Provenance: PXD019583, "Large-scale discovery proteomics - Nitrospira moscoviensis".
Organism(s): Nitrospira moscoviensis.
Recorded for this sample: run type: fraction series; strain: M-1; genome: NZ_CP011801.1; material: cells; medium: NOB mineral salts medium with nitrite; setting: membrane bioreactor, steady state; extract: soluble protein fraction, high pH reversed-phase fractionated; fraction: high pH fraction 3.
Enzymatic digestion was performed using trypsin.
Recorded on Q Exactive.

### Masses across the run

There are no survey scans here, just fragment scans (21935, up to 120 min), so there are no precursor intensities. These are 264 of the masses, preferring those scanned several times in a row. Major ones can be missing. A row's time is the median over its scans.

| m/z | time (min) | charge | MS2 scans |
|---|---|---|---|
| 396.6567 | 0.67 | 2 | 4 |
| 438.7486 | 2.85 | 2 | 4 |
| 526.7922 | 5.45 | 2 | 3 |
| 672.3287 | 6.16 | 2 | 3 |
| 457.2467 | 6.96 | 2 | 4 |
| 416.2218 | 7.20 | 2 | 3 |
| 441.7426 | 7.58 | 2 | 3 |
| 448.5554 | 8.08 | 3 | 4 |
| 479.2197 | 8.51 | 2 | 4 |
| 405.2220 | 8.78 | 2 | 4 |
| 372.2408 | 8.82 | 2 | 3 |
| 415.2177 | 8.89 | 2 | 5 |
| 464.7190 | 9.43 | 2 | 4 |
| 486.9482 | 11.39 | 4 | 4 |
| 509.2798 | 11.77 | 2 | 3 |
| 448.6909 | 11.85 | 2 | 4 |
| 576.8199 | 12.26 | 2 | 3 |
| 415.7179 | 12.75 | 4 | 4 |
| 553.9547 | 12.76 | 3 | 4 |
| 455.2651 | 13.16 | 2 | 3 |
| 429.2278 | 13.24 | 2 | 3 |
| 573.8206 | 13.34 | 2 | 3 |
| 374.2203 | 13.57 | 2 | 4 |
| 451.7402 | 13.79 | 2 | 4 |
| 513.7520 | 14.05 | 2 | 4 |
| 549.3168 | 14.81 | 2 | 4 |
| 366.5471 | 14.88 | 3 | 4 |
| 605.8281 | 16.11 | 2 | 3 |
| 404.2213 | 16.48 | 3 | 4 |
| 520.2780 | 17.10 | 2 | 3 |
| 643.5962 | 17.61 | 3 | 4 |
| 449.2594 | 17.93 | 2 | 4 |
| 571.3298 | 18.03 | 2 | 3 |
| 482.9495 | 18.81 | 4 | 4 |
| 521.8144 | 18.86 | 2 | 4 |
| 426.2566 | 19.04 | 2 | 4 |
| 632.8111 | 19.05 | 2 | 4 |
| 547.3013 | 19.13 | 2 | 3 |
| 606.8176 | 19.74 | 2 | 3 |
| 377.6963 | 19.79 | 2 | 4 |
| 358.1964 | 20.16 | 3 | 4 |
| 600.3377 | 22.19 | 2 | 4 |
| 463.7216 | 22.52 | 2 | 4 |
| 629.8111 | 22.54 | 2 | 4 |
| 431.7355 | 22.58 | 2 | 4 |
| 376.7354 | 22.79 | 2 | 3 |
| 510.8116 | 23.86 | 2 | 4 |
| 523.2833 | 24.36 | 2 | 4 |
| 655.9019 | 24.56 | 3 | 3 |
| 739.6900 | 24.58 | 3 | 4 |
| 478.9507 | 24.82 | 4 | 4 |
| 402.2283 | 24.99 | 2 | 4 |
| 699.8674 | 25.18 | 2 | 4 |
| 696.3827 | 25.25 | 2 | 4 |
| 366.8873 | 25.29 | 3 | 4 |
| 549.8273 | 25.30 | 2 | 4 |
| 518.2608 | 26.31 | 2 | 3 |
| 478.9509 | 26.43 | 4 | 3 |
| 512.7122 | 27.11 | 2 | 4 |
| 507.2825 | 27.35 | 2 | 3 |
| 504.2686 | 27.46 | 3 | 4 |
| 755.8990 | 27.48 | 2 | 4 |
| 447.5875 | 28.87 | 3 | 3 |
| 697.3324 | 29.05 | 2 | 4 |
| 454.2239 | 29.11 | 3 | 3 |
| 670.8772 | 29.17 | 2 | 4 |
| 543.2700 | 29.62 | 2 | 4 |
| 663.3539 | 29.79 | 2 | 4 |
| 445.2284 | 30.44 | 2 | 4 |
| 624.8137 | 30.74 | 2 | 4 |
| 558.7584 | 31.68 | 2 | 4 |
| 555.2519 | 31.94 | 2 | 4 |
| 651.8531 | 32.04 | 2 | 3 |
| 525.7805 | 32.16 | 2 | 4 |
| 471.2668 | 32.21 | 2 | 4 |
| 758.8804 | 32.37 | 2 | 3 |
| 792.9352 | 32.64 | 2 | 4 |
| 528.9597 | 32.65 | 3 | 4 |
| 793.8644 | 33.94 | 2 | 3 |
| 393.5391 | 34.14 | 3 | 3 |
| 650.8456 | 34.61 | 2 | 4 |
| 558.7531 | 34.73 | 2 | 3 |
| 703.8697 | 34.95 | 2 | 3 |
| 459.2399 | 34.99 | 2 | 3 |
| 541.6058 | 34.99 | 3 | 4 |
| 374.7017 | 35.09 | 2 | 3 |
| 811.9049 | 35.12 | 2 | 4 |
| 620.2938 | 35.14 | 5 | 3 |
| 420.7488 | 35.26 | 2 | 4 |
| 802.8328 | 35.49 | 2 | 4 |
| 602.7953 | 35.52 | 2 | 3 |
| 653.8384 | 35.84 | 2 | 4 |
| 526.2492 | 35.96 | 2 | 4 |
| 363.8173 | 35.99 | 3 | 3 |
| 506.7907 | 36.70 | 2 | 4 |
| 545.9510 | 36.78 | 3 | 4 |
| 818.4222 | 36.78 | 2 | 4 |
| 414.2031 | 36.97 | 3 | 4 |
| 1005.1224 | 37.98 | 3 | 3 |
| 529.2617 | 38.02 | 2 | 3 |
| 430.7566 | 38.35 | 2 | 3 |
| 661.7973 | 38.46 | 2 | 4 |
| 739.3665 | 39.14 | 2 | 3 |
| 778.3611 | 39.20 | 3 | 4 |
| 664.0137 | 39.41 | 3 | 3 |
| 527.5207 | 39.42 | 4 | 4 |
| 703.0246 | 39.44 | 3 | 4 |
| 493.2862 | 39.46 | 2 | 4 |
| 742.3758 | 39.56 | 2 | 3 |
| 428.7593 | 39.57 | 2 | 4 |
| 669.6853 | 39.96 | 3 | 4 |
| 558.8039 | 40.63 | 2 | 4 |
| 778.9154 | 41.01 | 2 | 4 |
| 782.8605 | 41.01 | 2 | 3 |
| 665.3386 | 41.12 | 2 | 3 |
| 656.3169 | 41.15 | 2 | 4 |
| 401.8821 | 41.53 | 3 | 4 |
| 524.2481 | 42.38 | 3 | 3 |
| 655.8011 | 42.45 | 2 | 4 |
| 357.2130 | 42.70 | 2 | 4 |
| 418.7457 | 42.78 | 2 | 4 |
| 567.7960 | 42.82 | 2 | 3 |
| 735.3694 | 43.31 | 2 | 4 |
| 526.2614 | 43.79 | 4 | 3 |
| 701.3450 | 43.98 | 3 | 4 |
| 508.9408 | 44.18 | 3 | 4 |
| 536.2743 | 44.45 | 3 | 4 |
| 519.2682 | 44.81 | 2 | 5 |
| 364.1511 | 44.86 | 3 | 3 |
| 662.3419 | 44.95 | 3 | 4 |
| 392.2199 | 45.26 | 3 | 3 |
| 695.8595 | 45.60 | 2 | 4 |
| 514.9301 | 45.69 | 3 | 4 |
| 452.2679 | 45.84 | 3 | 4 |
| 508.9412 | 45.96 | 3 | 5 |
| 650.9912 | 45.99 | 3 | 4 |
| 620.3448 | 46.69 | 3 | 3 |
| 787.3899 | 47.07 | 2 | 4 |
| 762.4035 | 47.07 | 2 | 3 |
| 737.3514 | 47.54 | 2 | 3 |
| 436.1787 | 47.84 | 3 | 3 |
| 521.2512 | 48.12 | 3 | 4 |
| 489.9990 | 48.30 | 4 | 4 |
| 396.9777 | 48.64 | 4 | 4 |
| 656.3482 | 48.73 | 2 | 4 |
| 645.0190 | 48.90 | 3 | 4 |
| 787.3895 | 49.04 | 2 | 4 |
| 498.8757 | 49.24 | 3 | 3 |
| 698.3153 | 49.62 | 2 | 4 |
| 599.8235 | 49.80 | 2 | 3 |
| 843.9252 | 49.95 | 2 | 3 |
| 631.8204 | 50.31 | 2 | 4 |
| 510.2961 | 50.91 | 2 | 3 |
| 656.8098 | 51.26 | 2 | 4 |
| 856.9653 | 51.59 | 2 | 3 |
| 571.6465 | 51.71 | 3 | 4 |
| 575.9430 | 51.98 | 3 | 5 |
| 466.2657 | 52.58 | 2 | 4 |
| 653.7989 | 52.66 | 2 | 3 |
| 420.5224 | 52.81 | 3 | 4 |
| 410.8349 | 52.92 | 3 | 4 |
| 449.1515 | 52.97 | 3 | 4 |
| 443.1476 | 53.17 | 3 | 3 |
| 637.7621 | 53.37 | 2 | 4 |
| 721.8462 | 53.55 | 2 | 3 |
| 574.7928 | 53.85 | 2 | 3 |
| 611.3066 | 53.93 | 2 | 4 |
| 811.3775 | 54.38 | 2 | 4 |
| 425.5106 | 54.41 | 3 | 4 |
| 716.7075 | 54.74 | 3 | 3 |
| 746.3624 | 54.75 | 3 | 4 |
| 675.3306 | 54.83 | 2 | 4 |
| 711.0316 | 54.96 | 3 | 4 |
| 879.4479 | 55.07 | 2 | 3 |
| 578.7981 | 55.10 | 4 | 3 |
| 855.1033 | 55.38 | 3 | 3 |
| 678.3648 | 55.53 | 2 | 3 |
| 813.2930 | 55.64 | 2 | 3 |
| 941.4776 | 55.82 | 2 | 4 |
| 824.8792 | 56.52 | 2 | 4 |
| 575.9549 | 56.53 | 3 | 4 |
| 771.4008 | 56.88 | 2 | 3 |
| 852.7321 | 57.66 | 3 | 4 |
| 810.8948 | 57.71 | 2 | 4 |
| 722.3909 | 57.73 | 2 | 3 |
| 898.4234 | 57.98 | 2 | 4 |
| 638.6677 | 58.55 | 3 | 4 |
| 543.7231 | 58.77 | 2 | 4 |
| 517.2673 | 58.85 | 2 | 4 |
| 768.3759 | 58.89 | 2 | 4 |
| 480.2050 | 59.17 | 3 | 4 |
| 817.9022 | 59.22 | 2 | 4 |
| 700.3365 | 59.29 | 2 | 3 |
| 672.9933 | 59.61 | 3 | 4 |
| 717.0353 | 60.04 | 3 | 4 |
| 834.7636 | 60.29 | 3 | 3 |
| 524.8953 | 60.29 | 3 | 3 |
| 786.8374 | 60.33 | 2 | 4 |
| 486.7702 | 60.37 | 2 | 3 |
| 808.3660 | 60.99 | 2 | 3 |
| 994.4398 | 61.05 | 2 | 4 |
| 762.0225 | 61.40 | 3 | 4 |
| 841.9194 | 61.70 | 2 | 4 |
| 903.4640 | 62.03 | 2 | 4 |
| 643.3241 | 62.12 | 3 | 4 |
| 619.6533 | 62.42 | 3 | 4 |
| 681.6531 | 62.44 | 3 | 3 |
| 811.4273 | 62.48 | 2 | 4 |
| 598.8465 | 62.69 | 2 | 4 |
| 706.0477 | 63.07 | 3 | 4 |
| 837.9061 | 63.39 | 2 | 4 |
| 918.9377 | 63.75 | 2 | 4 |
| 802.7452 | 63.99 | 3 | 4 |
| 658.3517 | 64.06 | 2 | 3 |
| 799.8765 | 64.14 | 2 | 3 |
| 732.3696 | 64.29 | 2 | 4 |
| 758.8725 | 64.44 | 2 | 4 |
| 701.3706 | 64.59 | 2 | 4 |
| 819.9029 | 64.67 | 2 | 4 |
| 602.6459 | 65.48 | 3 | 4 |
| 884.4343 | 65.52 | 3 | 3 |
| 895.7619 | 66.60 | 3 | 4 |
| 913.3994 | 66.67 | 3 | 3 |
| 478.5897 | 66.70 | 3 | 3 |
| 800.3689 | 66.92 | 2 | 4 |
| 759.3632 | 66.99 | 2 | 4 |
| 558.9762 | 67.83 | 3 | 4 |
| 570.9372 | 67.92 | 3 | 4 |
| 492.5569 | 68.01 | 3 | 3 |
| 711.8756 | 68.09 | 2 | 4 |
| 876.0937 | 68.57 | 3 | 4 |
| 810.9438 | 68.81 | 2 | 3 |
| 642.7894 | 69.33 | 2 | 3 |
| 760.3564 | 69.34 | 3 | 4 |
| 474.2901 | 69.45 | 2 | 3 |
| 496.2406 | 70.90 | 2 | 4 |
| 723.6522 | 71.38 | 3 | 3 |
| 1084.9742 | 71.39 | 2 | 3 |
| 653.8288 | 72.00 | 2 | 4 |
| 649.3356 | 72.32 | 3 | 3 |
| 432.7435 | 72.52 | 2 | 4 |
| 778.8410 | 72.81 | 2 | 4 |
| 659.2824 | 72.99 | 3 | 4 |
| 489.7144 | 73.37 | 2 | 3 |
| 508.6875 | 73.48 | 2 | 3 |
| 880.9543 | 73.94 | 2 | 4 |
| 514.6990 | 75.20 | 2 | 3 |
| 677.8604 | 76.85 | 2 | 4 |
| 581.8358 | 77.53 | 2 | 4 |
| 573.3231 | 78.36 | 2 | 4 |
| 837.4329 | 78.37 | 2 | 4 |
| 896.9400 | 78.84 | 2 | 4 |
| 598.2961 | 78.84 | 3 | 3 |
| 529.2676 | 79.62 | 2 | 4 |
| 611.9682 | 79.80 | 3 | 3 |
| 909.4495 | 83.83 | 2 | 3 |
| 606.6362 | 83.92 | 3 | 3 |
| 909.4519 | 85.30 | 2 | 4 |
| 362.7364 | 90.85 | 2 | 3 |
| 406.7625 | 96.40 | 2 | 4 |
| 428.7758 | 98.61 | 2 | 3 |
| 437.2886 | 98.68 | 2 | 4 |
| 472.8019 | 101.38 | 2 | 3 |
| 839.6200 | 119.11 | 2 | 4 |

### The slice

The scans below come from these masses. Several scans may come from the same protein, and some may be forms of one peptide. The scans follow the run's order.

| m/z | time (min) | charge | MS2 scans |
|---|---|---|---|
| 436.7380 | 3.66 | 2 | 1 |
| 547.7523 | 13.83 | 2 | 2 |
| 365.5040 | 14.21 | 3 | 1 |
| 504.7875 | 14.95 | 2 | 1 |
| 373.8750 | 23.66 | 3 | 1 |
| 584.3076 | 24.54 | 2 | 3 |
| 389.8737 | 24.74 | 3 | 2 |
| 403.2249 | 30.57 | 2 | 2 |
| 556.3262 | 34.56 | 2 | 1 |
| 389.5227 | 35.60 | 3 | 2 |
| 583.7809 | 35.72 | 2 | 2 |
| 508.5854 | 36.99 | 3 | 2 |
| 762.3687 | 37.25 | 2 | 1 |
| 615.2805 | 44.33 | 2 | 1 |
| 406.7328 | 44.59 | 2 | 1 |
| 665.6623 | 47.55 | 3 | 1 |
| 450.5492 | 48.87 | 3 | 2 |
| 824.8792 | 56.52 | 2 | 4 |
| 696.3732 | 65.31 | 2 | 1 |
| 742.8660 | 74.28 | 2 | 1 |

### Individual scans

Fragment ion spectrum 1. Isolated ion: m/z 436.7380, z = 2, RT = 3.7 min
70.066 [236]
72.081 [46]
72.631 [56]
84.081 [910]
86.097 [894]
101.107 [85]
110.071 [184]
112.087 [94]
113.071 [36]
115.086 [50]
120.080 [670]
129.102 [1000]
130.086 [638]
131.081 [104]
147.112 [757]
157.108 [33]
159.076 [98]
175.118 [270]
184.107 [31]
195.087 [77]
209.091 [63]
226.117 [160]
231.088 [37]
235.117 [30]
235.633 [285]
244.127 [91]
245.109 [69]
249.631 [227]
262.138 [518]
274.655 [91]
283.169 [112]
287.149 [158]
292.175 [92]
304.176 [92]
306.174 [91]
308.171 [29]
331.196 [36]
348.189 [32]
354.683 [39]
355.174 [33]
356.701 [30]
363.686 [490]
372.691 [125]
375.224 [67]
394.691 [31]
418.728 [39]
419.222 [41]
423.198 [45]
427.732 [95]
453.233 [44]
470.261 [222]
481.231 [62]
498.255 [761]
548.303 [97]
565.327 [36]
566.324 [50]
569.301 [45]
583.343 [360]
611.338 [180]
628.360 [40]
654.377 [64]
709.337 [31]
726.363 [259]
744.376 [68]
Best hit: FRGHLDK
Estimated probability: 0.95
From: Aconitate hydratase A (acnA, A0A0K2G845)
Fragment assignments:
- 84.081: Imm-K-NH3
- 86.097: Imm-L/I
- 101.107: Imm-K
- 110.071: Imm-H
- 112.087: Imm-R-NH3
- 120.080: Imm-F
- 129.102: y1-H2O
- 130.086: y1-NH3
- 147.112: y1
- 195.087: internal GH
- 244.127: y2-H2O
- 245.109: y2-NH3
- 249.631: b4++
- 262.138: y2
- 287.149: b2-NH3
- 304.176: b2
- 306.174: b5++
- 308.171: internal GHL
- 354.683: b6-H2O++
- 355.174: b6-NH3++
- 363.686: b6++
- 375.224: y3
- 423.198: internal GHLD
- 427.732: prec-H2O++
- 470.261: a4
- 481.231: b4-NH3
- 498.255: b4
- 569.301: y5
- 583.343: a5
- 611.338: b5
- 709.337: b6-NH3
- 726.363: b6

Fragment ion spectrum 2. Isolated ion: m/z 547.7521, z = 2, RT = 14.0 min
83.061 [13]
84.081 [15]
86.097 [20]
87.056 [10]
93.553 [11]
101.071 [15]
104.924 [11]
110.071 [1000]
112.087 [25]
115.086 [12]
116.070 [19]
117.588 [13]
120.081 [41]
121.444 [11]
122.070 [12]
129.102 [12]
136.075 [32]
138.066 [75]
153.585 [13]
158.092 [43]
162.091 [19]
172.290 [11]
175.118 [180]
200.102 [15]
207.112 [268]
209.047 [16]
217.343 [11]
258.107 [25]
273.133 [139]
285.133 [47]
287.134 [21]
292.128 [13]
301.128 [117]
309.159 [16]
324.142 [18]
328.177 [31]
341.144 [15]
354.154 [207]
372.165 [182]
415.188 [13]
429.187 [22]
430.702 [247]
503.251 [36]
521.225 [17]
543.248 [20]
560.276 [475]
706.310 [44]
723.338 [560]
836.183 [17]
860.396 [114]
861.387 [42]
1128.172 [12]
Best hit: SFHYGAQER
Estimated probability: 0.99
From: DUF5666 domain-containing protein (NITMOv2_4586, A0A0K2GJD1)
Fragment assignments:
- 101.071: Imm-Q
- 110.071: Imm-H
- 112.087: Imm-R-NH3
- 120.081: Imm-F
- 136.075: Imm-Y
- 158.092: y1-NH3
- 175.118: y1
- 200.102: internal AQ
- 207.112: a2
- 258.107: internal QE
- 273.133: internal HY-CO
- 285.133: internal FH
- 287.134: y2-NH3
- 292.128: internal YGA
- 301.128: internal HY
- 354.154: b3-H2O
- 372.165: b3
- 415.188: y3-NH3
- 429.187: internal HYGA
- 430.702: y7++
- 503.251: y4
- 543.248: y5-NH3
- 560.276: y5
- 706.310: y6-NH3
- 723.338: y6
- 860.396: y7

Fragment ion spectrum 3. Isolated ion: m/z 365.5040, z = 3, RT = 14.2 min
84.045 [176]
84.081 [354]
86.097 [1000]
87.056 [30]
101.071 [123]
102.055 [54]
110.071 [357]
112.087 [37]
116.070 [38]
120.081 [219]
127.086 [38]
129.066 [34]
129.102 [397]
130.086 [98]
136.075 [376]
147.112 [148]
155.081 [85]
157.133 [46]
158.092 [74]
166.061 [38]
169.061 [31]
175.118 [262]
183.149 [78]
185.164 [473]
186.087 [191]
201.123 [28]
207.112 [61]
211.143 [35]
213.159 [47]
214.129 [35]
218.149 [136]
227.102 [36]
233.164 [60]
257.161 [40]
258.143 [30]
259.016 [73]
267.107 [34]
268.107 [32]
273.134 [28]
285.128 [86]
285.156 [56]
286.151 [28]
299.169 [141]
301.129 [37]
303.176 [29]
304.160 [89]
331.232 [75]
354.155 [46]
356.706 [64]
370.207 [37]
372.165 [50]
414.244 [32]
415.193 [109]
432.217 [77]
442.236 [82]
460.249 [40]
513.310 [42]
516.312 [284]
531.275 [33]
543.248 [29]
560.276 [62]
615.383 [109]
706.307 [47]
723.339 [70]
Same neutral mass as scan 2, at another charge and at about the same time. Recurring here: scan 2's b3, y1, y5 and y6.
Best hit: SFHYGAQER
Estimated probability: 0.99
From: DUF5666 domain-containing protein (NITMOv2_4586, A0A0K2GJD1)
Fragment assignments:
- 84.045: Imm-E-H2O
- 101.071: Imm-Q
- 102.055: Imm-E
- 110.071: Imm-H
- 112.087: Imm-R-NH3
- 120.081: Imm-F
- 136.075: Imm-Y
- 158.092: y1-NH3
- 175.118: y1
- 207.112: a2
- 286.151: y2-H2O
- 304.160: y2
- 354.155: b3-H2O
- 372.165: b3
- 415.193: y3-NH3
- 432.217: y3
- 543.248: y5-NH3
- 560.276: y5
- 706.307: y6-NH3
- 723.339: y6

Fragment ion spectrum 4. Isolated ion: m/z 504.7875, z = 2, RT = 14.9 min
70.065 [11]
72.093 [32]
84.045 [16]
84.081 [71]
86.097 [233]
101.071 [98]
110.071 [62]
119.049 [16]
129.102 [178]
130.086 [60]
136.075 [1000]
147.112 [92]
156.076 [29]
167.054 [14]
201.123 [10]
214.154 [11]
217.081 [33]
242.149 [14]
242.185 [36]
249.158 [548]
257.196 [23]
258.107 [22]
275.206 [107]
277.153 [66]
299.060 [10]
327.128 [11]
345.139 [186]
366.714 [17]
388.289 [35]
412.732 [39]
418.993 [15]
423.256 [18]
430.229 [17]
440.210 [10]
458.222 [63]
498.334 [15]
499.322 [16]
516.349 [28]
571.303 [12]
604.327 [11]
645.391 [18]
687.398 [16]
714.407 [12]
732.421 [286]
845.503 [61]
Best hit: YLSEQIKK
Estimated probability: 0.99
From: Bacterioferritin (bfrA, A0A0K2G9N6)
Fragment assignments:
- 84.045: Imm-E-H2O
- 84.081: Imm-K-NH3
- 86.097: Imm-L/I
- 101.071: Imm-Q
- 129.102: y1-H2O
- 130.086: y1-NH3
- 136.075: Imm-Y
- 147.112: y1
- 201.123: internal LS
- 214.154: internal QI-CO
- 217.081: internal SE
- 242.149: internal QI
- 242.185: internal IK
- 249.158: a2
- 257.196: y2-H2O
- 258.107: internal EQ
- 275.206: y2
- 277.153: b2
- 327.128: internal SEQ-H2O
- 345.139: internal SEQ
- 366.714: y6++
- 388.289: y3
- 423.256: y7++
- 458.222: internal LSEQ
- 498.334: y4-H2O
- 499.322: y4-NH3
- 516.349: y4
- 645.391: y5
- 714.407: y6-H2O
- 732.421: y6
- 845.503: y7

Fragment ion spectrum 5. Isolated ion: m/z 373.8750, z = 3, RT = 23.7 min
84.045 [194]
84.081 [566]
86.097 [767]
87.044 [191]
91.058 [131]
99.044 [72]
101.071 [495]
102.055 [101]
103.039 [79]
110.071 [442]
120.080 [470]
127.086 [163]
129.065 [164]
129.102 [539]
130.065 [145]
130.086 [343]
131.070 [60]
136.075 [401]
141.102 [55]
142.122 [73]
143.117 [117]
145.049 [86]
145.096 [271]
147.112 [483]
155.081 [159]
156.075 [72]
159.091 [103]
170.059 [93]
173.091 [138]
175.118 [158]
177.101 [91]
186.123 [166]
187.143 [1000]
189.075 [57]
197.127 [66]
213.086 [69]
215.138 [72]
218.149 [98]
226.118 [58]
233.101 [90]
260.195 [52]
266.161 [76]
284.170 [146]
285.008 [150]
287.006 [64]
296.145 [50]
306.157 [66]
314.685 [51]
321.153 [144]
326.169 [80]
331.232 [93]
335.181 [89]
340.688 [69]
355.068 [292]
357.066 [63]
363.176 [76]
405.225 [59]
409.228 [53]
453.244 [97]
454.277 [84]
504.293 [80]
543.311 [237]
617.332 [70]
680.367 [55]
Best hit: TLGPAHPDLAK
Estimated probability: 0.99
From: Uncharacterized protein (NITMOv2_4807, A0A0K2GJP3)
Fragment assignments:
- 84.081: Imm-K-NH3
- 86.097: Imm-L/I
- 110.071: Imm-H
- 129.102: y1-H2O
- 130.086: y1-NH3
- 147.112: y1
- 187.143: a2
- 197.127: b2-H2O
- 215.138: b2
- 218.149: y2
- 226.118: internal GPA
- 306.157: internal PAH
- 326.169: internal PDL
- 331.232: y3
- 340.688: y6++
- 363.176: internal GPAH
- 453.244: y9++
- 543.311: y5
- 680.367: y6

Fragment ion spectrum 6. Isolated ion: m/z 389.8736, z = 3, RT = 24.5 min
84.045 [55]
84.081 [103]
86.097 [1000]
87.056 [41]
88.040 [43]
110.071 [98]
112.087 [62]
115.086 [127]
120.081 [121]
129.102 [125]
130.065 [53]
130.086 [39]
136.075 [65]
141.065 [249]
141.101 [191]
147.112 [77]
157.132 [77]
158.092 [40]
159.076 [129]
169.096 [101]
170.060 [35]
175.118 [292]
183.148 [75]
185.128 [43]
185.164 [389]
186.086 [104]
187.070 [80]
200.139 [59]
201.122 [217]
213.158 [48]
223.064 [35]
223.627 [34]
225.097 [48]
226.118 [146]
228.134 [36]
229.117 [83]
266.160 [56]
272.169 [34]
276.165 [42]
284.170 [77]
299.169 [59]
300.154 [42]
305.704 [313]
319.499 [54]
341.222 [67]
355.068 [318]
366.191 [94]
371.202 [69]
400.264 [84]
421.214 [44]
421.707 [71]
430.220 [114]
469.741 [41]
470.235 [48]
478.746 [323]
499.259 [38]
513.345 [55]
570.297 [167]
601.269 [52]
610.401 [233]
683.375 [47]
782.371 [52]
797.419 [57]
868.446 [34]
Best hit: ADLANLAQSHK
Estimated probability: 0.99
From: Aconitate hydratase A (acnA, A0A0K2G845)
Fragment assignments:
- 84.045: Imm-Q-NH3
- 84.081: Imm-K-NH3
- 86.097: Imm-L/I
- 87.056: Imm-N
- 88.040: Imm-D
- 110.071: Imm-H
- 129.102: y1-H2O
- 130.086: y1-NH3
- 147.112: y1
- 159.076: a2
- 187.070: b2
- 266.160: y2-H2O
- 284.170: y2
- 299.169: internal LAN
- 300.154: b3
- 366.191: y10+++
- 371.202: y3
- 499.259: y4
- 570.297: y5
- 683.375: y6
- 797.419: b8

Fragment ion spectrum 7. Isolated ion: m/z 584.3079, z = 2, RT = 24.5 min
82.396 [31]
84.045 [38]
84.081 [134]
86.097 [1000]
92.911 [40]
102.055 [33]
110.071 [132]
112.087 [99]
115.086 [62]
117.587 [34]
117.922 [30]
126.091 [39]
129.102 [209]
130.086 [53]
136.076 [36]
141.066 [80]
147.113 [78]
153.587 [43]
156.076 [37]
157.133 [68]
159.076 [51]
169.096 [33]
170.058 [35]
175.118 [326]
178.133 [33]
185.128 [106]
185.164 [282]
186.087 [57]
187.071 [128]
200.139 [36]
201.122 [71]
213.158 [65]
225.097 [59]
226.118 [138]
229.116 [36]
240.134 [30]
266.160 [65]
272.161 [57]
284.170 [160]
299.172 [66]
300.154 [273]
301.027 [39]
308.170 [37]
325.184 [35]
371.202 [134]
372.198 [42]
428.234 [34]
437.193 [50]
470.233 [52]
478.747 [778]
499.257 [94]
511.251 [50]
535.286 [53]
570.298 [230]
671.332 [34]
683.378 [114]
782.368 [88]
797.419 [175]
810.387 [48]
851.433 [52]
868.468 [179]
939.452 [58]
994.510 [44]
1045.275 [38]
The same neutral mass as scan 6, at another charge and at about the same time. The peaks in common include scan 6's b3, b8, y1, y2, y3, y4, y5 and y6.
Best hit: ADLANLAQSHK
Estimated probability: 0.99
From: Aconitate hydratase A (acnA, A0A0K2G845)
Fragment assignments:
- 84.045: Imm-Q-NH3
- 84.081: Imm-K-NH3
- 86.097: Imm-L/I
- 110.071: Imm-H
- 129.102: y1-H2O
- 130.086: y1-NH3
- 147.113: y1
- 157.133: internal LA-CO
- 159.076: a2
- 185.128: internal LA
- 186.087: internal AN
- 187.071: b2
- 201.122: internal DL-CO
- 225.097: internal SH
- 229.116: internal DL
- 266.160: y2-H2O
- 272.161: a3
- 284.170: y2
- 299.172: internal LAN
- 300.154: b3
- 371.202: y3
- 499.257: y4
- 511.251: b10++
- 570.298: y5
- 683.378: y6
- 797.419: b8
- 851.433: y8-NH3
- 868.468: y8

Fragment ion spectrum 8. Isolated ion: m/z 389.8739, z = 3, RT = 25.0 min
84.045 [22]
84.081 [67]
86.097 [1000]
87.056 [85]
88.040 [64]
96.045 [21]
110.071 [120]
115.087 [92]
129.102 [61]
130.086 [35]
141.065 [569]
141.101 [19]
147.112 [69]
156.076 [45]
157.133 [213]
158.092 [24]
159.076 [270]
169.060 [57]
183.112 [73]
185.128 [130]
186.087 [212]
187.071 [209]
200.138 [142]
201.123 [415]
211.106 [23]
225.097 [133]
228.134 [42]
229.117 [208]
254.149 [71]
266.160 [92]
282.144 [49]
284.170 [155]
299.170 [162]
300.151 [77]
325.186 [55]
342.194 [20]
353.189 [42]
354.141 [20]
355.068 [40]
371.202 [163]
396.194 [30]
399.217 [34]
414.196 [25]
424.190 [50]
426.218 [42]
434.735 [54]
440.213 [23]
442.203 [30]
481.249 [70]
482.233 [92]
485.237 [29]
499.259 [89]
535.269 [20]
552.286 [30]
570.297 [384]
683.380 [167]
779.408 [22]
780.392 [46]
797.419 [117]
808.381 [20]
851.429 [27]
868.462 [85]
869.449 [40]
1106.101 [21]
The same precursor as scan 6 and at about the same time. The peaks in common include scan 6's b3, b8, y1, y2, y3, y4, y5 and y6.
Best hit: ADLANLAQSHK
Estimated probability: 0.99
From: Aconitate hydratase A (acnA, A0A0K2G845)
Fragment assignments:
- 84.045: Imm-Q-NH3
- 84.081: Imm-K-NH3
- 86.097: Imm-L/I
- 87.056: Imm-N
- 88.040: Imm-D
- 110.071: Imm-H
- 129.102: y1-H2O
- 130.086: y1-NH3
- 147.112: y1
- 157.133: internal LA-CO
- 158.092: internal AN-CO
- 159.076: a2
- 169.060: b2-H2O
- 185.128: internal LA
- 186.087: internal AN
- 187.071: b2
- 200.138: internal NL-CO
- 201.123: internal DL-CO
- 225.097: internal SH
- 228.134: internal NL
- 229.117: internal DL
- 266.160: y2-H2O
- 282.144: b3-H2O
- 284.170: y2
- 299.170: internal LAN
- 300.151: b3
- 342.194: y6++
- 353.189: y3-H2O
- 371.202: y3
- 399.217: y7++
- 414.196: internal DLAN
- 424.190: internal AQSH
- 426.218: y8-NH3++
- 434.735: y8++
- 481.249: y4-H2O
- 482.233: y4-NH3
- 485.237: b5
- 499.259: y4
- 552.286: y5-H2O
- 570.297: y5
- 683.380: y6
- 779.408: b8-H2O
- 780.392: b8-NH3
- 797.419: b8
- 851.429: y8-NH3
- 868.462: y8

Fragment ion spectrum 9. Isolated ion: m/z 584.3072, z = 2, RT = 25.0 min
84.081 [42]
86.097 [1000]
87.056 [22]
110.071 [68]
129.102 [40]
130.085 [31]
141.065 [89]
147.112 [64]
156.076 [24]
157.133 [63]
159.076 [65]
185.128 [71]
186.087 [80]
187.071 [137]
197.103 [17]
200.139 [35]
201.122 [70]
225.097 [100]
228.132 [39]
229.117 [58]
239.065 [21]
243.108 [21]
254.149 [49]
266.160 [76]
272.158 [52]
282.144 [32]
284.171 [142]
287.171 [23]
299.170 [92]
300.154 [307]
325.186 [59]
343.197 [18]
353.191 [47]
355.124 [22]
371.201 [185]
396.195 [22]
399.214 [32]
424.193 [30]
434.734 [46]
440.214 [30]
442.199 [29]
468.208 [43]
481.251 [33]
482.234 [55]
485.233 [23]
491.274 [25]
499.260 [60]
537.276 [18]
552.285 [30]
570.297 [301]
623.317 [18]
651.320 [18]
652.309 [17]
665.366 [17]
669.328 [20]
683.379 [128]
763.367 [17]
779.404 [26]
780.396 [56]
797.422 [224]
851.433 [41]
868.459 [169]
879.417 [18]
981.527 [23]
Same neutral mass as scan 8, at another charge and at about the same time. Recurring here: scan 8's y2, y3, y4, y5, y6, y7++, y8 and y8++.
Best hit: ADLANLAQSHK
Estimated probability: 0.99
From: Aconitate hydratase A (acnA, A0A0K2G845)
Fragment assignments:
- 84.081: Imm-K-NH3
- 86.097: Imm-L/I
- 87.056: Imm-N
- 110.071: Imm-H
- 129.102: y1-H2O
- 130.085: y1-NH3
- 147.112: y1
- 157.133: internal LA-CO
- 159.076: a2
- 185.128: internal LA
- 186.087: internal AN
- 187.071: b2
- 197.103: internal SH-CO
- 200.139: internal NL-CO
- 201.122: internal DL-CO
- 225.097: internal SH
- 228.132: internal NL
- 229.117: internal DL
- 266.160: y2-H2O
- 272.158: a3
- 282.144: b3-H2O
- 284.171: y2
- 299.170: internal LAN
- 300.154: b3
- 353.191: y3-H2O
- 371.201: y3
- 399.214: y7++
- 424.193: internal AQSH
- 434.734: y8++
- 468.208: b5-NH3
- 481.251: y4-H2O
- 482.234: y4-NH3
- 485.233: b5
- 491.274: y9++
- 499.260: y4
- 552.285: y5-H2O
- 570.297: y5
- 665.366: y6-H2O
- 683.379: y6
- 779.404: b8-H2O
- 851.433: y8-NH3
- 868.459: y8

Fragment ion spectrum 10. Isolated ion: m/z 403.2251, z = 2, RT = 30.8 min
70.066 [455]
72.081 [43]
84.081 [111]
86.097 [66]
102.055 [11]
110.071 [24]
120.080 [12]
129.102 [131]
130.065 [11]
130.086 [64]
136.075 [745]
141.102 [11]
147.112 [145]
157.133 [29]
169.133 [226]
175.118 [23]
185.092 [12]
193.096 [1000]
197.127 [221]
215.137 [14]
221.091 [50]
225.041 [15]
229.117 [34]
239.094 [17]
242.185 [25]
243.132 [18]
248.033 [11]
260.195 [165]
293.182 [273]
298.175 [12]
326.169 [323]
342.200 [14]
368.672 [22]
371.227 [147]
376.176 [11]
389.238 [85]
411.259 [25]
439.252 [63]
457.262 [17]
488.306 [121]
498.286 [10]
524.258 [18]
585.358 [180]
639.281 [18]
Best hit: GYPVELK
Estimated probability: 0.99
From: Aconitate hydratase A (acnA, A0A0K2G845)
Fragment assignments:
- 70.066: Imm-P
- 72.081: Imm-V
- 84.081: Imm-K-NH3
- 86.097: Imm-L/I
- 102.055: Imm-E
- 129.102: y1-H2O
- 130.086: y1-NH3
- 136.075: Imm-Y
- 147.112: y1
- 169.133: internal PV-CO
- 193.096: a2
- 197.127: internal PV
- 215.137: internal EL-CO
- 221.091: b2
- 229.117: internal VE
- 242.185: y2-H2O
- 243.132: internal EL
- 260.195: y2
- 293.182: y5++
- 326.169: internal PVE
- 342.200: internal VEL
- 371.227: y3-H2O
- 389.238: y3
- 439.252: internal PVEL
- 488.306: y4
- 585.358: y5

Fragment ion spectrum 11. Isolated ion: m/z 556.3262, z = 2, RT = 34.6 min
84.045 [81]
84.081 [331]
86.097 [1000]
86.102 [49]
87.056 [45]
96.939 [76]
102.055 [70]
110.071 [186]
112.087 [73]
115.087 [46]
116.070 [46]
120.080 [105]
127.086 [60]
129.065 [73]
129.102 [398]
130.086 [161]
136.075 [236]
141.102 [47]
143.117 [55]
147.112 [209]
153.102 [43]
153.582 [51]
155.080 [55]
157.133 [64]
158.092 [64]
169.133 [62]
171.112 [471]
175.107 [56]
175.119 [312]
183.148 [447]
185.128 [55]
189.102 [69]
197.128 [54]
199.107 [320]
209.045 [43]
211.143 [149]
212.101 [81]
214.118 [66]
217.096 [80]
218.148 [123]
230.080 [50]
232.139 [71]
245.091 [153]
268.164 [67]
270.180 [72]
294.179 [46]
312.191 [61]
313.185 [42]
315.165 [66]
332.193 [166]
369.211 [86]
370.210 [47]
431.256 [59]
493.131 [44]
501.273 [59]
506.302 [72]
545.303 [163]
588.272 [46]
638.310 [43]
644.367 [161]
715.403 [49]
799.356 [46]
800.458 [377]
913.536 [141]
Best hit: TPIGVVNVNAK
Estimated probability: 0.99
From: DUF5666 domain-containing protein (NITMOv2_4586, A0A0K2GJD1)
Fragment assignments:
- 84.081: Imm-K-NH3
- 86.097: Imm-L/I
- 87.056: Imm-N
- 129.102: y1-H2O
- 130.086: y1-NH3
- 147.112: y1
- 171.112: a2
- 183.148: internal PI-CO
- 199.107: b2
- 211.143: internal PI
- 214.118: internal VN
- 218.148: y2
- 268.164: internal PIG
- 270.180: internal IGV
- 294.179: b3-H2O
- 312.191: b3
- 313.185: internal VVN
- 315.165: y3-NH3
- 332.193: y3
- 369.211: b4
- 431.256: y4
- 545.303: y5
- 644.367: y6
- 800.458: y8
- 913.536: y9

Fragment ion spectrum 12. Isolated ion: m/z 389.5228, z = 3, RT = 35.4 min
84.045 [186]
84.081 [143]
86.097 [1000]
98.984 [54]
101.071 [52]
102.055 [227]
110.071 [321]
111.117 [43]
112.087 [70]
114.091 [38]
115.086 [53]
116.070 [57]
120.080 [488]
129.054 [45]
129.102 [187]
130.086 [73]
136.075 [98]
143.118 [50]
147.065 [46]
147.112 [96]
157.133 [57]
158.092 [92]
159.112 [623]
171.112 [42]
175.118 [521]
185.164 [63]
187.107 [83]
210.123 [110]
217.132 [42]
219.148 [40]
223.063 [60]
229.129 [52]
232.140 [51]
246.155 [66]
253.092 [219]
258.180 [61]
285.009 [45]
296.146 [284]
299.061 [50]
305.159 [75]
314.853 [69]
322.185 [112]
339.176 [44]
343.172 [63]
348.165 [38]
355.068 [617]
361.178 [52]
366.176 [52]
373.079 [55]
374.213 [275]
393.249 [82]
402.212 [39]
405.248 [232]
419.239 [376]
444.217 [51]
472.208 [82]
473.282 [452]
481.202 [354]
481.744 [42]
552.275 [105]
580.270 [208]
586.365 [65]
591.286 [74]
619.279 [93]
Best hit: ADREFEPFR
Estimated probability: 0.99
From: Putative pterin-4-alpha-carbinolamine dehydratase (NITMOv2_0037, A0A0K2G692)
Fragment assignments:
- 84.045: Imm-E-H2O
- 102.055: Imm-E
- 112.087: Imm-R-NH3
- 120.080: Imm-F
- 158.092: y1-NH3
- 175.118: y1
- 210.123: y3++
- 305.159: y2-NH3
- 322.185: y2
- 339.176: y5-H2O++
- 343.172: b3
- 402.212: y3-NH3
- 419.239: y3
- 444.217: a4
- 472.208: b4
- 481.744: y7-H2O++
- 591.286: a5
- 619.279: b5
Likely also present: HDLDVIVQAR, 3+, precursor 389.21. Ions: y2 246.155, b2 253.092, b3 366.176, y3 374.213, y4 473.282, b4 481.202, b5 580.270, y5 586.365

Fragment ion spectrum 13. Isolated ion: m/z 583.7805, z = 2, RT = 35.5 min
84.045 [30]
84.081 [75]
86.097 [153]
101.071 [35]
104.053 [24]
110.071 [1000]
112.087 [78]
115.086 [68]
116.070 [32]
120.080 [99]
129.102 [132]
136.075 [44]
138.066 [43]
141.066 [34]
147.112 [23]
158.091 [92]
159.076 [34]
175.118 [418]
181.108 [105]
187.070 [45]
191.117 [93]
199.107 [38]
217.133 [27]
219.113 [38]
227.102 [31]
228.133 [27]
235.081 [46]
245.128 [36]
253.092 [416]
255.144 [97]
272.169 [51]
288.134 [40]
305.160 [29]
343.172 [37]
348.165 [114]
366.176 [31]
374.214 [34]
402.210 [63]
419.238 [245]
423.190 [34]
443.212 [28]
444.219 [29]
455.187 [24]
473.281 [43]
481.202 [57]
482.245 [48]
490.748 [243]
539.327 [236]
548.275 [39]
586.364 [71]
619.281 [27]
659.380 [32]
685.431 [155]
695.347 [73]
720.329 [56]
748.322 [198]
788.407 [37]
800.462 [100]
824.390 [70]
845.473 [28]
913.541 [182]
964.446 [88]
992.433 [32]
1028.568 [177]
Same neutral mass as scan 12, at another charge and at about the same time. Shared peaks include that scan's b3, b5, y1 and y3.
Best hit: ADREFEPFR
Estimated probability: 0.99
From: Putative pterin-4-alpha-carbinolamine dehydratase (NITMOv2_0037, A0A0K2G692)
Fragment assignments:
- 84.045: Imm-E-H2O
- 112.087: Imm-R-NH3
- 120.080: Imm-F
- 158.091: y1-NH3
- 159.076: a2
- 175.118: y1
- 187.070: b2
- 305.160: y2-NH3
- 343.172: b3
- 402.210: y3-NH3
- 419.238: y3
- 423.190: b7++
- 455.187: b4-NH3
- 490.748: y7++
- 548.275: y4
- 619.281: b5
- 695.347: y5
- 720.329: a6
- 748.322: b6
- 824.390: y6
- 964.446: a8
- 992.433: b8
Likely also present: HDLDVIVQAR, 2+, precursor 583.32. Ions: b2 253.092, b3 366.176, y3 374.214, y4 473.281, b4 481.202, y5 586.364, y6 685.431, y7 800.462, y8 913.541, y9 1028.568

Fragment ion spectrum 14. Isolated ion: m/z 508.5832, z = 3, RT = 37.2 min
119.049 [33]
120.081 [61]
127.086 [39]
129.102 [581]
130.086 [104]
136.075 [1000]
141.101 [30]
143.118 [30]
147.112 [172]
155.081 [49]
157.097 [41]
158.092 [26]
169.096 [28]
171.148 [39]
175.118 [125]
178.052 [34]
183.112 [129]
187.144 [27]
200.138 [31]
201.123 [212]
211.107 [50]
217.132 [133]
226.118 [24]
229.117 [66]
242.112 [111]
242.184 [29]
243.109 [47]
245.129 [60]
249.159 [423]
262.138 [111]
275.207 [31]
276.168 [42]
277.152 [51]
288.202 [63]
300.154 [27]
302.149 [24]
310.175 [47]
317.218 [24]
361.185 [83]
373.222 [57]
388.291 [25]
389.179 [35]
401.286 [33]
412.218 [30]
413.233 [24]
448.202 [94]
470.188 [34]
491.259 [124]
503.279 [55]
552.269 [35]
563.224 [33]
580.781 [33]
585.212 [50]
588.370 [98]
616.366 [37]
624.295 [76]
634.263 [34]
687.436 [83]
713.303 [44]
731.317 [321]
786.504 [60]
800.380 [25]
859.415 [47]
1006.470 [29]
Best hit: YLSGPFKPADGEDK
Estimated probability: 0.99
From: DUF5666 domain-containing protein (NITMOv2_4586, A0A0K2GJD1)
Fragment assignments:
- 120.081: Imm-F
- 127.086: internal GP-CO
- 129.102: y1-H2O
- 130.086: y1-NH3
- 136.075: Imm-Y
- 141.101: internal PA-CO
- 147.112: y1
- 155.081: internal GP
- 169.096: internal PA
- 183.112: internal LS-H2O
- 201.123: internal LS
- 217.132: internal PF-CO
- 242.112: internal SGP
- 245.129: internal PF
- 249.159: a2
- 262.138: y2
- 276.168: internal FK
- 277.152: b2
- 302.149: internal GPF
- 373.222: internal PFK
- 389.179: internal SGPF
- 412.218: internal KPAD
- 448.202: y4
- 470.188: internal PADGE
- 552.269: y10++
- 563.224: y5
- 580.781: y11++
- 585.212: internal PADGED
- 624.295: y12++
- 634.263: y6
- 713.303: y7-H2O
- 731.317: y7
- 859.415: y8
- 1006.470: y9

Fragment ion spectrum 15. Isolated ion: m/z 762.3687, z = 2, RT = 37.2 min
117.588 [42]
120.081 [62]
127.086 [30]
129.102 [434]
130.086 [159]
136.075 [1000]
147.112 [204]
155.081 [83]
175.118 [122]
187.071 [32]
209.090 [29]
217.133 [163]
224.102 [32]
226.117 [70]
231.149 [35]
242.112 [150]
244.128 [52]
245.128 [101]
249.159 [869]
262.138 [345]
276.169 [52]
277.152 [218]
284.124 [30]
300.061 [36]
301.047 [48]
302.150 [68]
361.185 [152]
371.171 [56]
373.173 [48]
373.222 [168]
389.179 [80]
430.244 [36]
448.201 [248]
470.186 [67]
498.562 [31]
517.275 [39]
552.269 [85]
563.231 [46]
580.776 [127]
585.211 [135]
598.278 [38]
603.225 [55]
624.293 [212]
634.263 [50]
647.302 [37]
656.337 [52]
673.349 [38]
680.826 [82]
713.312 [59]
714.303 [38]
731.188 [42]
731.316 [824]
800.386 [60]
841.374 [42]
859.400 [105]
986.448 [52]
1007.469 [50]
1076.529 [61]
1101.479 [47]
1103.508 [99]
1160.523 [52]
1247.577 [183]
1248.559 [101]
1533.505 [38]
The same neutral mass as scan 14, at another charge and at about the same time. Recurring here: that scan's y4, y5, y6, y7, y8, y10++, y11++ and y12++.
Best hit: YLSGPFKPADGEDK
Estimated probability: 0.99
From: DUF5666 domain-containing protein (NITMOv2_4586, A0A0K2GJD1)
Fragment assignments:
- 120.081: Imm-F
- 127.086: internal GP-CO
- 129.102: y1-H2O
- 130.086: y1-NH3
- 136.075: Imm-Y
- 147.112: y1
- 155.081: internal GP
- 187.071: internal AD
- 217.133: internal PF-CO
- 224.102: internal SGP-H2O
- 242.112: internal SGP
- 244.128: y2-H2O
- 245.128: internal PF
- 249.159: a2
- 262.138: y2
- 276.169: internal FK
- 277.152: b2
- 284.124: internal PAD
- 302.150: internal GPF
- 373.173: y3-H2O
- 373.222: internal PFK
- 389.179: internal SGPF
- 430.244: internal GPFK
- 448.201: y4
- 470.186: internal PADGE
- 552.269: y10++
- 563.231: y5
- 580.776: y11++
- 585.211: internal PADGED
- 624.293: y12++
- 634.263: y6
- 656.337: internal PFKPAD
- 680.826: y13++
- 713.312: y7-H2O
- 731.316: y7
- 859.400: y8
- 1076.529: b10
- 1247.577: y12

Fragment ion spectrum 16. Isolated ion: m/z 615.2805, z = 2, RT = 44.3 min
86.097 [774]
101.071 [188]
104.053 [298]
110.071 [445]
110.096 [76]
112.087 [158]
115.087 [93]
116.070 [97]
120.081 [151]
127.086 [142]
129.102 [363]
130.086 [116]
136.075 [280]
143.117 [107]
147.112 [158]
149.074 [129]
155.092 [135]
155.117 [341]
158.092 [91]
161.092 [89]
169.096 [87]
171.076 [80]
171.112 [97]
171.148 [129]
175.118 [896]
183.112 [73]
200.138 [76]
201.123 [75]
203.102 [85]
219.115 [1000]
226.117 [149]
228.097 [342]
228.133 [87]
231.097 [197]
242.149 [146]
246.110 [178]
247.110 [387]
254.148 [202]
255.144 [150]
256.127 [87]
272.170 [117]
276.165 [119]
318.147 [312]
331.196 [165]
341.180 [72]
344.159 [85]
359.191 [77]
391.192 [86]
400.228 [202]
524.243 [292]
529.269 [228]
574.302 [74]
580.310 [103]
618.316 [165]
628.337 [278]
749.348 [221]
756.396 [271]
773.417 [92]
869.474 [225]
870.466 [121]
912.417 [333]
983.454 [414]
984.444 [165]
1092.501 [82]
Best hit: M(ox)VAYMNITDR
Estimated probability: 0.90
From: Aconitate hydratase A (acnA, A0A0K2G845)
Fragment assignments:
- 86.097: Imm-L/I
- 104.053: Imm-M
- 112.087: Imm-R-NH3
- 136.075: Imm-Y
- 143.117: internal VA-CO
- 158.092: y1-NH3
- 171.112: internal VA
- 175.118: y1
- 183.112: b2-CH4SO
- 200.138: internal NI-CO
- 219.115: a2
- 228.133: internal NI
- 247.110: b2
- 254.148: b3-CH4SO
- 318.147: b3
- 391.192: y3
- 618.316: y5
- 749.348: y6
- 912.417: y7
- 983.454: y8
Likely also present: STGLLQVEGAPR, 2+, precursor 614.34. Ions: y2 272.170, b4 359.191, y4 400.228, y5 529.269, y6 628.337, y7 756.396, y8 869.474

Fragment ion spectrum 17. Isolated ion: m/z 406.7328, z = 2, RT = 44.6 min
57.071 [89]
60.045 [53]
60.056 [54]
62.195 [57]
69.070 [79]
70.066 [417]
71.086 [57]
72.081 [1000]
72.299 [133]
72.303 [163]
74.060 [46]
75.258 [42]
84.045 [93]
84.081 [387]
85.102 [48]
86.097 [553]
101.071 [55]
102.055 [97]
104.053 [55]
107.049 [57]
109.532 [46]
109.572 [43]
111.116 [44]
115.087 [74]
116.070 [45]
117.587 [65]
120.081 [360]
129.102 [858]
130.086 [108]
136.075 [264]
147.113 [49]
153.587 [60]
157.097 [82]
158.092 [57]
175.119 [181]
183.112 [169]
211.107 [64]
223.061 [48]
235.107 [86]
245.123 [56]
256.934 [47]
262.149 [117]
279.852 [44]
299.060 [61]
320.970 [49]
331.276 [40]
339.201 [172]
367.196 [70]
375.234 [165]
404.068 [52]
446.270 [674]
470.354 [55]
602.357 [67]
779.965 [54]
Best hit: (pyro)-QVGVALSR
Estimated probability: 0.99
From: Uncharacterized protein (NITMOv2_4807, A0A0K2GJP3)
Fragment assignments:
- 60.045: Imm-S
- 72.081: Imm-V
- 84.045: a1
- 86.097: Imm-L/I
- 101.071: Imm-Q
- 129.102: internal VG-CO
- 157.097: internal VG
- 158.092: y1-NH3
- 175.119: y1
- 183.112: a2
- 211.107: b2
- 245.123: y2-NH3
- 262.149: y2
- 339.201: a4
- 367.196: b4
- 375.234: y3
- 446.270: y4
- 602.357: y6

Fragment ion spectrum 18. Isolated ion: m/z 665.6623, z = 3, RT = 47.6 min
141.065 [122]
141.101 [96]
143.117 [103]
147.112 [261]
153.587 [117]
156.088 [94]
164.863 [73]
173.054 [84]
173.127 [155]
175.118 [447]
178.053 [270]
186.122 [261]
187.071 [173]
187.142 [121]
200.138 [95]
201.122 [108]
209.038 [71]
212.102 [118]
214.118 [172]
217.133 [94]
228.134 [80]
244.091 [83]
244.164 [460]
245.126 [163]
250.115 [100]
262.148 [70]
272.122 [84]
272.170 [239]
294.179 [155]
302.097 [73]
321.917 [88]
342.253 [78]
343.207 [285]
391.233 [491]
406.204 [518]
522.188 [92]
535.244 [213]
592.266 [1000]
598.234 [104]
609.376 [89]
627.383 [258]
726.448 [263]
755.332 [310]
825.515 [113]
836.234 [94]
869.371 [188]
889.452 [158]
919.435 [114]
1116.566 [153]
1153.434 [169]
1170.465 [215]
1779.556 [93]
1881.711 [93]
Best hit: AKGIGSIVVGDENYGEGSSR
Estimated probability: 0.99
From: Aconitate hydratase A (acnA, A0A0K2G845)
Fragment assignments:
- 173.054: internal GD
- 173.127: internal SI-CO
- 175.118: y1
- 186.122: internal KG
- 187.071: internal GE
- 200.138: b2
- 201.122: internal SI
- 228.134: internal GIG
- 244.091: internal EN
- 245.126: y2-NH3
- 262.148: y2
- 272.122: internal VGD
- 302.097: internal GDE
- 406.204: y4
- 535.244: y5
- 592.266: y6
- 609.376: b7-H2O
- 627.383: b7
- 726.448: b8
- 755.332: y7
- 825.515: b9
- 869.371: y8
- 1153.434: y11-NH3
- 1170.465: y11

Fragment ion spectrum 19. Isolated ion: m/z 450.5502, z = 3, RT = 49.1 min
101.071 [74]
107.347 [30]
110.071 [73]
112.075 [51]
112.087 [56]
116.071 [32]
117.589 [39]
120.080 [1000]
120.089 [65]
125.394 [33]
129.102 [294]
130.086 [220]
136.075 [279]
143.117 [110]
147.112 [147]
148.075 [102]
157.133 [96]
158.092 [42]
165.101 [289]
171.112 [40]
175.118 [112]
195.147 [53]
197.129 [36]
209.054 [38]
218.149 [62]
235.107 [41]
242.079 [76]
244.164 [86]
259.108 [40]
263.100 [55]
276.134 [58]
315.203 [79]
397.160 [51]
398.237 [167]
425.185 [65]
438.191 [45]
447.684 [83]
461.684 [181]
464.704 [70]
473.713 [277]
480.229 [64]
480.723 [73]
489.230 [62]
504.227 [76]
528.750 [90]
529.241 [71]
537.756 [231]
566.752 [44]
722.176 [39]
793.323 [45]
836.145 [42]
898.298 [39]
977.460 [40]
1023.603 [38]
Best hit: FQPPVGEELPAK and a calcium ion in place of two protons (+37.947 Da), position not fixed by the fragments
Estimated probability: 0.90
From: Aconitate hydratase A (acnA, A0A0K2G845)
Fragment assignments:
- 101.071: Imm-Q
- 120.080: Imm-F
- 129.102: y1-H2O
- 130.086: y1-NH3
- 147.112: y1
- 197.129: internal PV
- 218.149: y2
- 259.108: b2-NH3
- 276.134: b2
- 315.203: y3
- 480.229: y9-H2O++
- 480.723: y9-NH3++
- 489.230: y9++
- 528.750: y10-H2O++
- 529.241: y10-NH3++
- 537.756: y10++
- 793.323: b7
- 977.460: y9

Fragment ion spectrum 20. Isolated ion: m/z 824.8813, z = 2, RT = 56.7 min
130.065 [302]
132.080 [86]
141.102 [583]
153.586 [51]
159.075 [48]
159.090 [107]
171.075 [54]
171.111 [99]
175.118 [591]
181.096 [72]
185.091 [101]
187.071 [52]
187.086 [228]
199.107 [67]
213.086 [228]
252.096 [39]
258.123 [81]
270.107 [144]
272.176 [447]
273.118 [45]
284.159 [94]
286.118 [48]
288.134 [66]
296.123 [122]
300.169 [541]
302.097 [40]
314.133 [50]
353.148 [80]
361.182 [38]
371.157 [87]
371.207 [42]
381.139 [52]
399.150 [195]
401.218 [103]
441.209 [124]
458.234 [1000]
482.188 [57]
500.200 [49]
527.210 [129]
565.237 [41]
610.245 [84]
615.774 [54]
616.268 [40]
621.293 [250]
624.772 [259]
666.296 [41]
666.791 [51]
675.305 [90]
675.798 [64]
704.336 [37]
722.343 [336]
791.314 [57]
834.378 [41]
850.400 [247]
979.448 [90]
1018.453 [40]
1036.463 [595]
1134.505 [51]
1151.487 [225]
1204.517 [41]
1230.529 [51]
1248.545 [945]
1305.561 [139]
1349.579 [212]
Best hit: LWTPDGEQTYPADR
Estimated probability: 0.99
From: DUF5666 domain-containing protein (NITMOv2_4586, A0A0K2GJD1)
Fragment assignments:
- 159.075: internal GE-CO
- 159.090: Imm-W
- 171.111: internal TP-CO
- 175.118: y1
- 181.096: internal TP-H2O
- 185.091: internal PD-CO
- 187.071: internal GE
- 199.107: internal TP
- 213.086: internal PD
- 270.107: internal PDG
- 272.176: a2
- 273.118: y2-NH3
- 288.134: internal WT
- 296.123: internal TPD-H2O
- 300.169: b2
- 302.097: internal DGE
- 314.133: internal TPD
- 361.182: y3
- 371.157: internal TPDG
- 399.150: internal PDGE
- 401.218: b3
- 441.209: y4-NH3
- 458.234: y4
- 527.210: internal PDGEQ
- 615.774: y11-H2O++
- 616.268: y11-NH3++
- 621.293: y5
- 624.772: y11++
- 666.296: y12-H2O++
- 666.791: y12-NH3++
- 675.305: y12++
- 704.336: y6-H2O
- 722.343: y6
- 850.400: y7
- 979.448: y8
- 1018.453: y9-H2O
- 1036.463: y9
- 1151.487: y10
- 1230.529: y11-H2O
- 1248.545: y11
- 1349.579: y12

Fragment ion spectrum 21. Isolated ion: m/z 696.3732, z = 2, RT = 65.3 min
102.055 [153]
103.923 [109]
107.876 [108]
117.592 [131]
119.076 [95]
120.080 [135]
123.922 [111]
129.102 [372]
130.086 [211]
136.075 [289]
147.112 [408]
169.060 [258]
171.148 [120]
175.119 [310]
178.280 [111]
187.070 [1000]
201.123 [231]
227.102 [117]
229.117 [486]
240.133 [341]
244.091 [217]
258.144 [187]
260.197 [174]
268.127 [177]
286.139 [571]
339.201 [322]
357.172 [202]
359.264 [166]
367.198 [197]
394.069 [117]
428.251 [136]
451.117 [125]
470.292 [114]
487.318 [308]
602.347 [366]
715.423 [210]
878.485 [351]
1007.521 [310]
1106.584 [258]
Best hit: EGVVEYLN(deam)QVLK
Estimated probability: 0.98
From: Bacterioferritin (bfrA, A0A0K2G9N6)
Fragment assignments:
- 102.055: a1
- 129.102: y1-H2O
- 130.086: y1-NH3
- 136.075: Imm-Y
- 147.112: y1
- 169.060: b2-H2O
- 187.070: b2
- 201.123: internal VE-CO
- 229.117: internal VE
- 244.091: internal N(deam)Q
- 258.144: a3
- 260.197: y2
- 268.127: b3-H2O
- 286.139: b3
- 357.172: internal LN(deam)Q
- 359.264: y3
- 367.198: b4-H2O
- 470.292: y4-NH3
- 487.318: y4
- 602.347: y5
- 715.423: y6
- 878.485: y7

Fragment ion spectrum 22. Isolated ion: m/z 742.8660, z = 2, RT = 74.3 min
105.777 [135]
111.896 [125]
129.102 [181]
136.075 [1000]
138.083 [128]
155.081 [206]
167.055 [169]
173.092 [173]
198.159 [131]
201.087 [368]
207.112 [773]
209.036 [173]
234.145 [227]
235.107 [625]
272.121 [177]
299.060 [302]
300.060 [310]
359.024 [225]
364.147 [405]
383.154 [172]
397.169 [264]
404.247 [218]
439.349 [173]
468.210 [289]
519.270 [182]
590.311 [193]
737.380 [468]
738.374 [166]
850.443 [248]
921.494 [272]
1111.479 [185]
Best hit: YAEAEAIFADAVSK
Estimated probability: 0.99
From: Uncharacterized protein (NITMOv2_4807, A0A0K2GJP3)
Fragment assignments:
- 129.102: y1-H2O
- 136.075: Imm-Y
- 173.092: internal AE-CO
- 201.087: internal AE
- 207.112: a2
- 234.145: y2
- 235.107: b2
- 272.121: internal AEA
- 364.147: b3
- 404.247: y4
- 519.270: y5
- 590.311: y6
- 737.380: y7
- 921.494: y9

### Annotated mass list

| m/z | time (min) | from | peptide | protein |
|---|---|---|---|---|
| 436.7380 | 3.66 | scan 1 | FRGHLDK | acnA |
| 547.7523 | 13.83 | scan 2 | SFHYGAQER | DUF5666 domain-containing protein (A0A0K2GJD1) |
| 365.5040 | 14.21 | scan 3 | SFHYGAQER | DUF5666 domain-containing protein (A0A0K2GJD1) |
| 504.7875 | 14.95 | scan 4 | YLSEQIKK | bfrA |
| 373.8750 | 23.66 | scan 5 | TLGPAHPDLAK | Uncharacterized protein (A0A0K2GJP3) |
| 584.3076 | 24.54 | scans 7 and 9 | ADLANLAQSHK | acnA |
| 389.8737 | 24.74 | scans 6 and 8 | ADLANLAQSHK | acnA |
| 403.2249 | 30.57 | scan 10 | GYPVELK | acnA |
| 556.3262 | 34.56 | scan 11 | TPIGVVNVNAK | DUF5666 domain-containing protein (A0A0K2GJD1) |
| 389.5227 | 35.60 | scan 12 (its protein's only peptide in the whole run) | ADREFEPFR | Putative pterin-4-alpha-carbinolamine dehydratase (A0A0K2G692) (rests on one peptide) |
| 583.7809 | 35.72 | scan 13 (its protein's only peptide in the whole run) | ADREFEPFR | Putative pterin-4-alpha-carbinolamine dehydratase (A0A0K2G692) (rests on one peptide) |
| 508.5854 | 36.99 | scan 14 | YLSGPFKPADGEDK | DUF5666 domain-containing protein (A0A0K2GJD1) |
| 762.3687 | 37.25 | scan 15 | YLSGPFKPADGEDK | DUF5666 domain-containing protein (A0A0K2GJD1) |
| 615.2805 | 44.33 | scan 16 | M(ox)VAYMNITDR | acnA |
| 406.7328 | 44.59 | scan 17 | (pyro)-QVGVALSR | Uncharacterized protein (A0A0K2GJP3) |
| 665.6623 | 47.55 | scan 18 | AKGIGSIVVGDENYGEGSSR | acnA |
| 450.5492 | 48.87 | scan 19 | FQPPVGEELPAK with a calcium ion in place of two protons (+37.947 Da) (unlocalised) | acnA |
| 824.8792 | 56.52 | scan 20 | LWTPDGEQTYPADR | DUF5666 domain-containing protein (A0A0K2GJD1) |
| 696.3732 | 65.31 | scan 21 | EGVVEYLN(deam)QVLK | bfrA |
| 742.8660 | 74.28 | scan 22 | YAEAEAIFADAVSK | Uncharacterized protein (A0A0K2GJP3) |

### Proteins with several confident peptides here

- Scans 1, 6, 7, 8, 9, 10, 16, 18 and 19: 6 peptides of Aconitate hydratase A (acnA, A0A0K2G845). These scans cover residues 268-288, 343-349, 495-506, 577-583 and 624-643 of its 748 residues.
- Scans 2, 3, 11, 14, 15 and 20: 4 peptides of DUF5666 domain-containing protein (NITMOv2_4586, A0A0K2GJD1). These scans cover residues 123-136, 148-156, 219-229 and 283-296 of its 327 residues.
- Scans 4 and 21: 2 peptides of Bacterioferritin (bfrA, A0A0K2G9N6). These scans cover residues 5-16 and 149-156 of its 156 residues.
- Scans 5, 17 and 22: 3 peptides of Uncharacterized protein (NITMOv2_4807, A0A0K2GJP3). These scans cover residues 40-53, 64-71 and 183-193 of its 226 residues.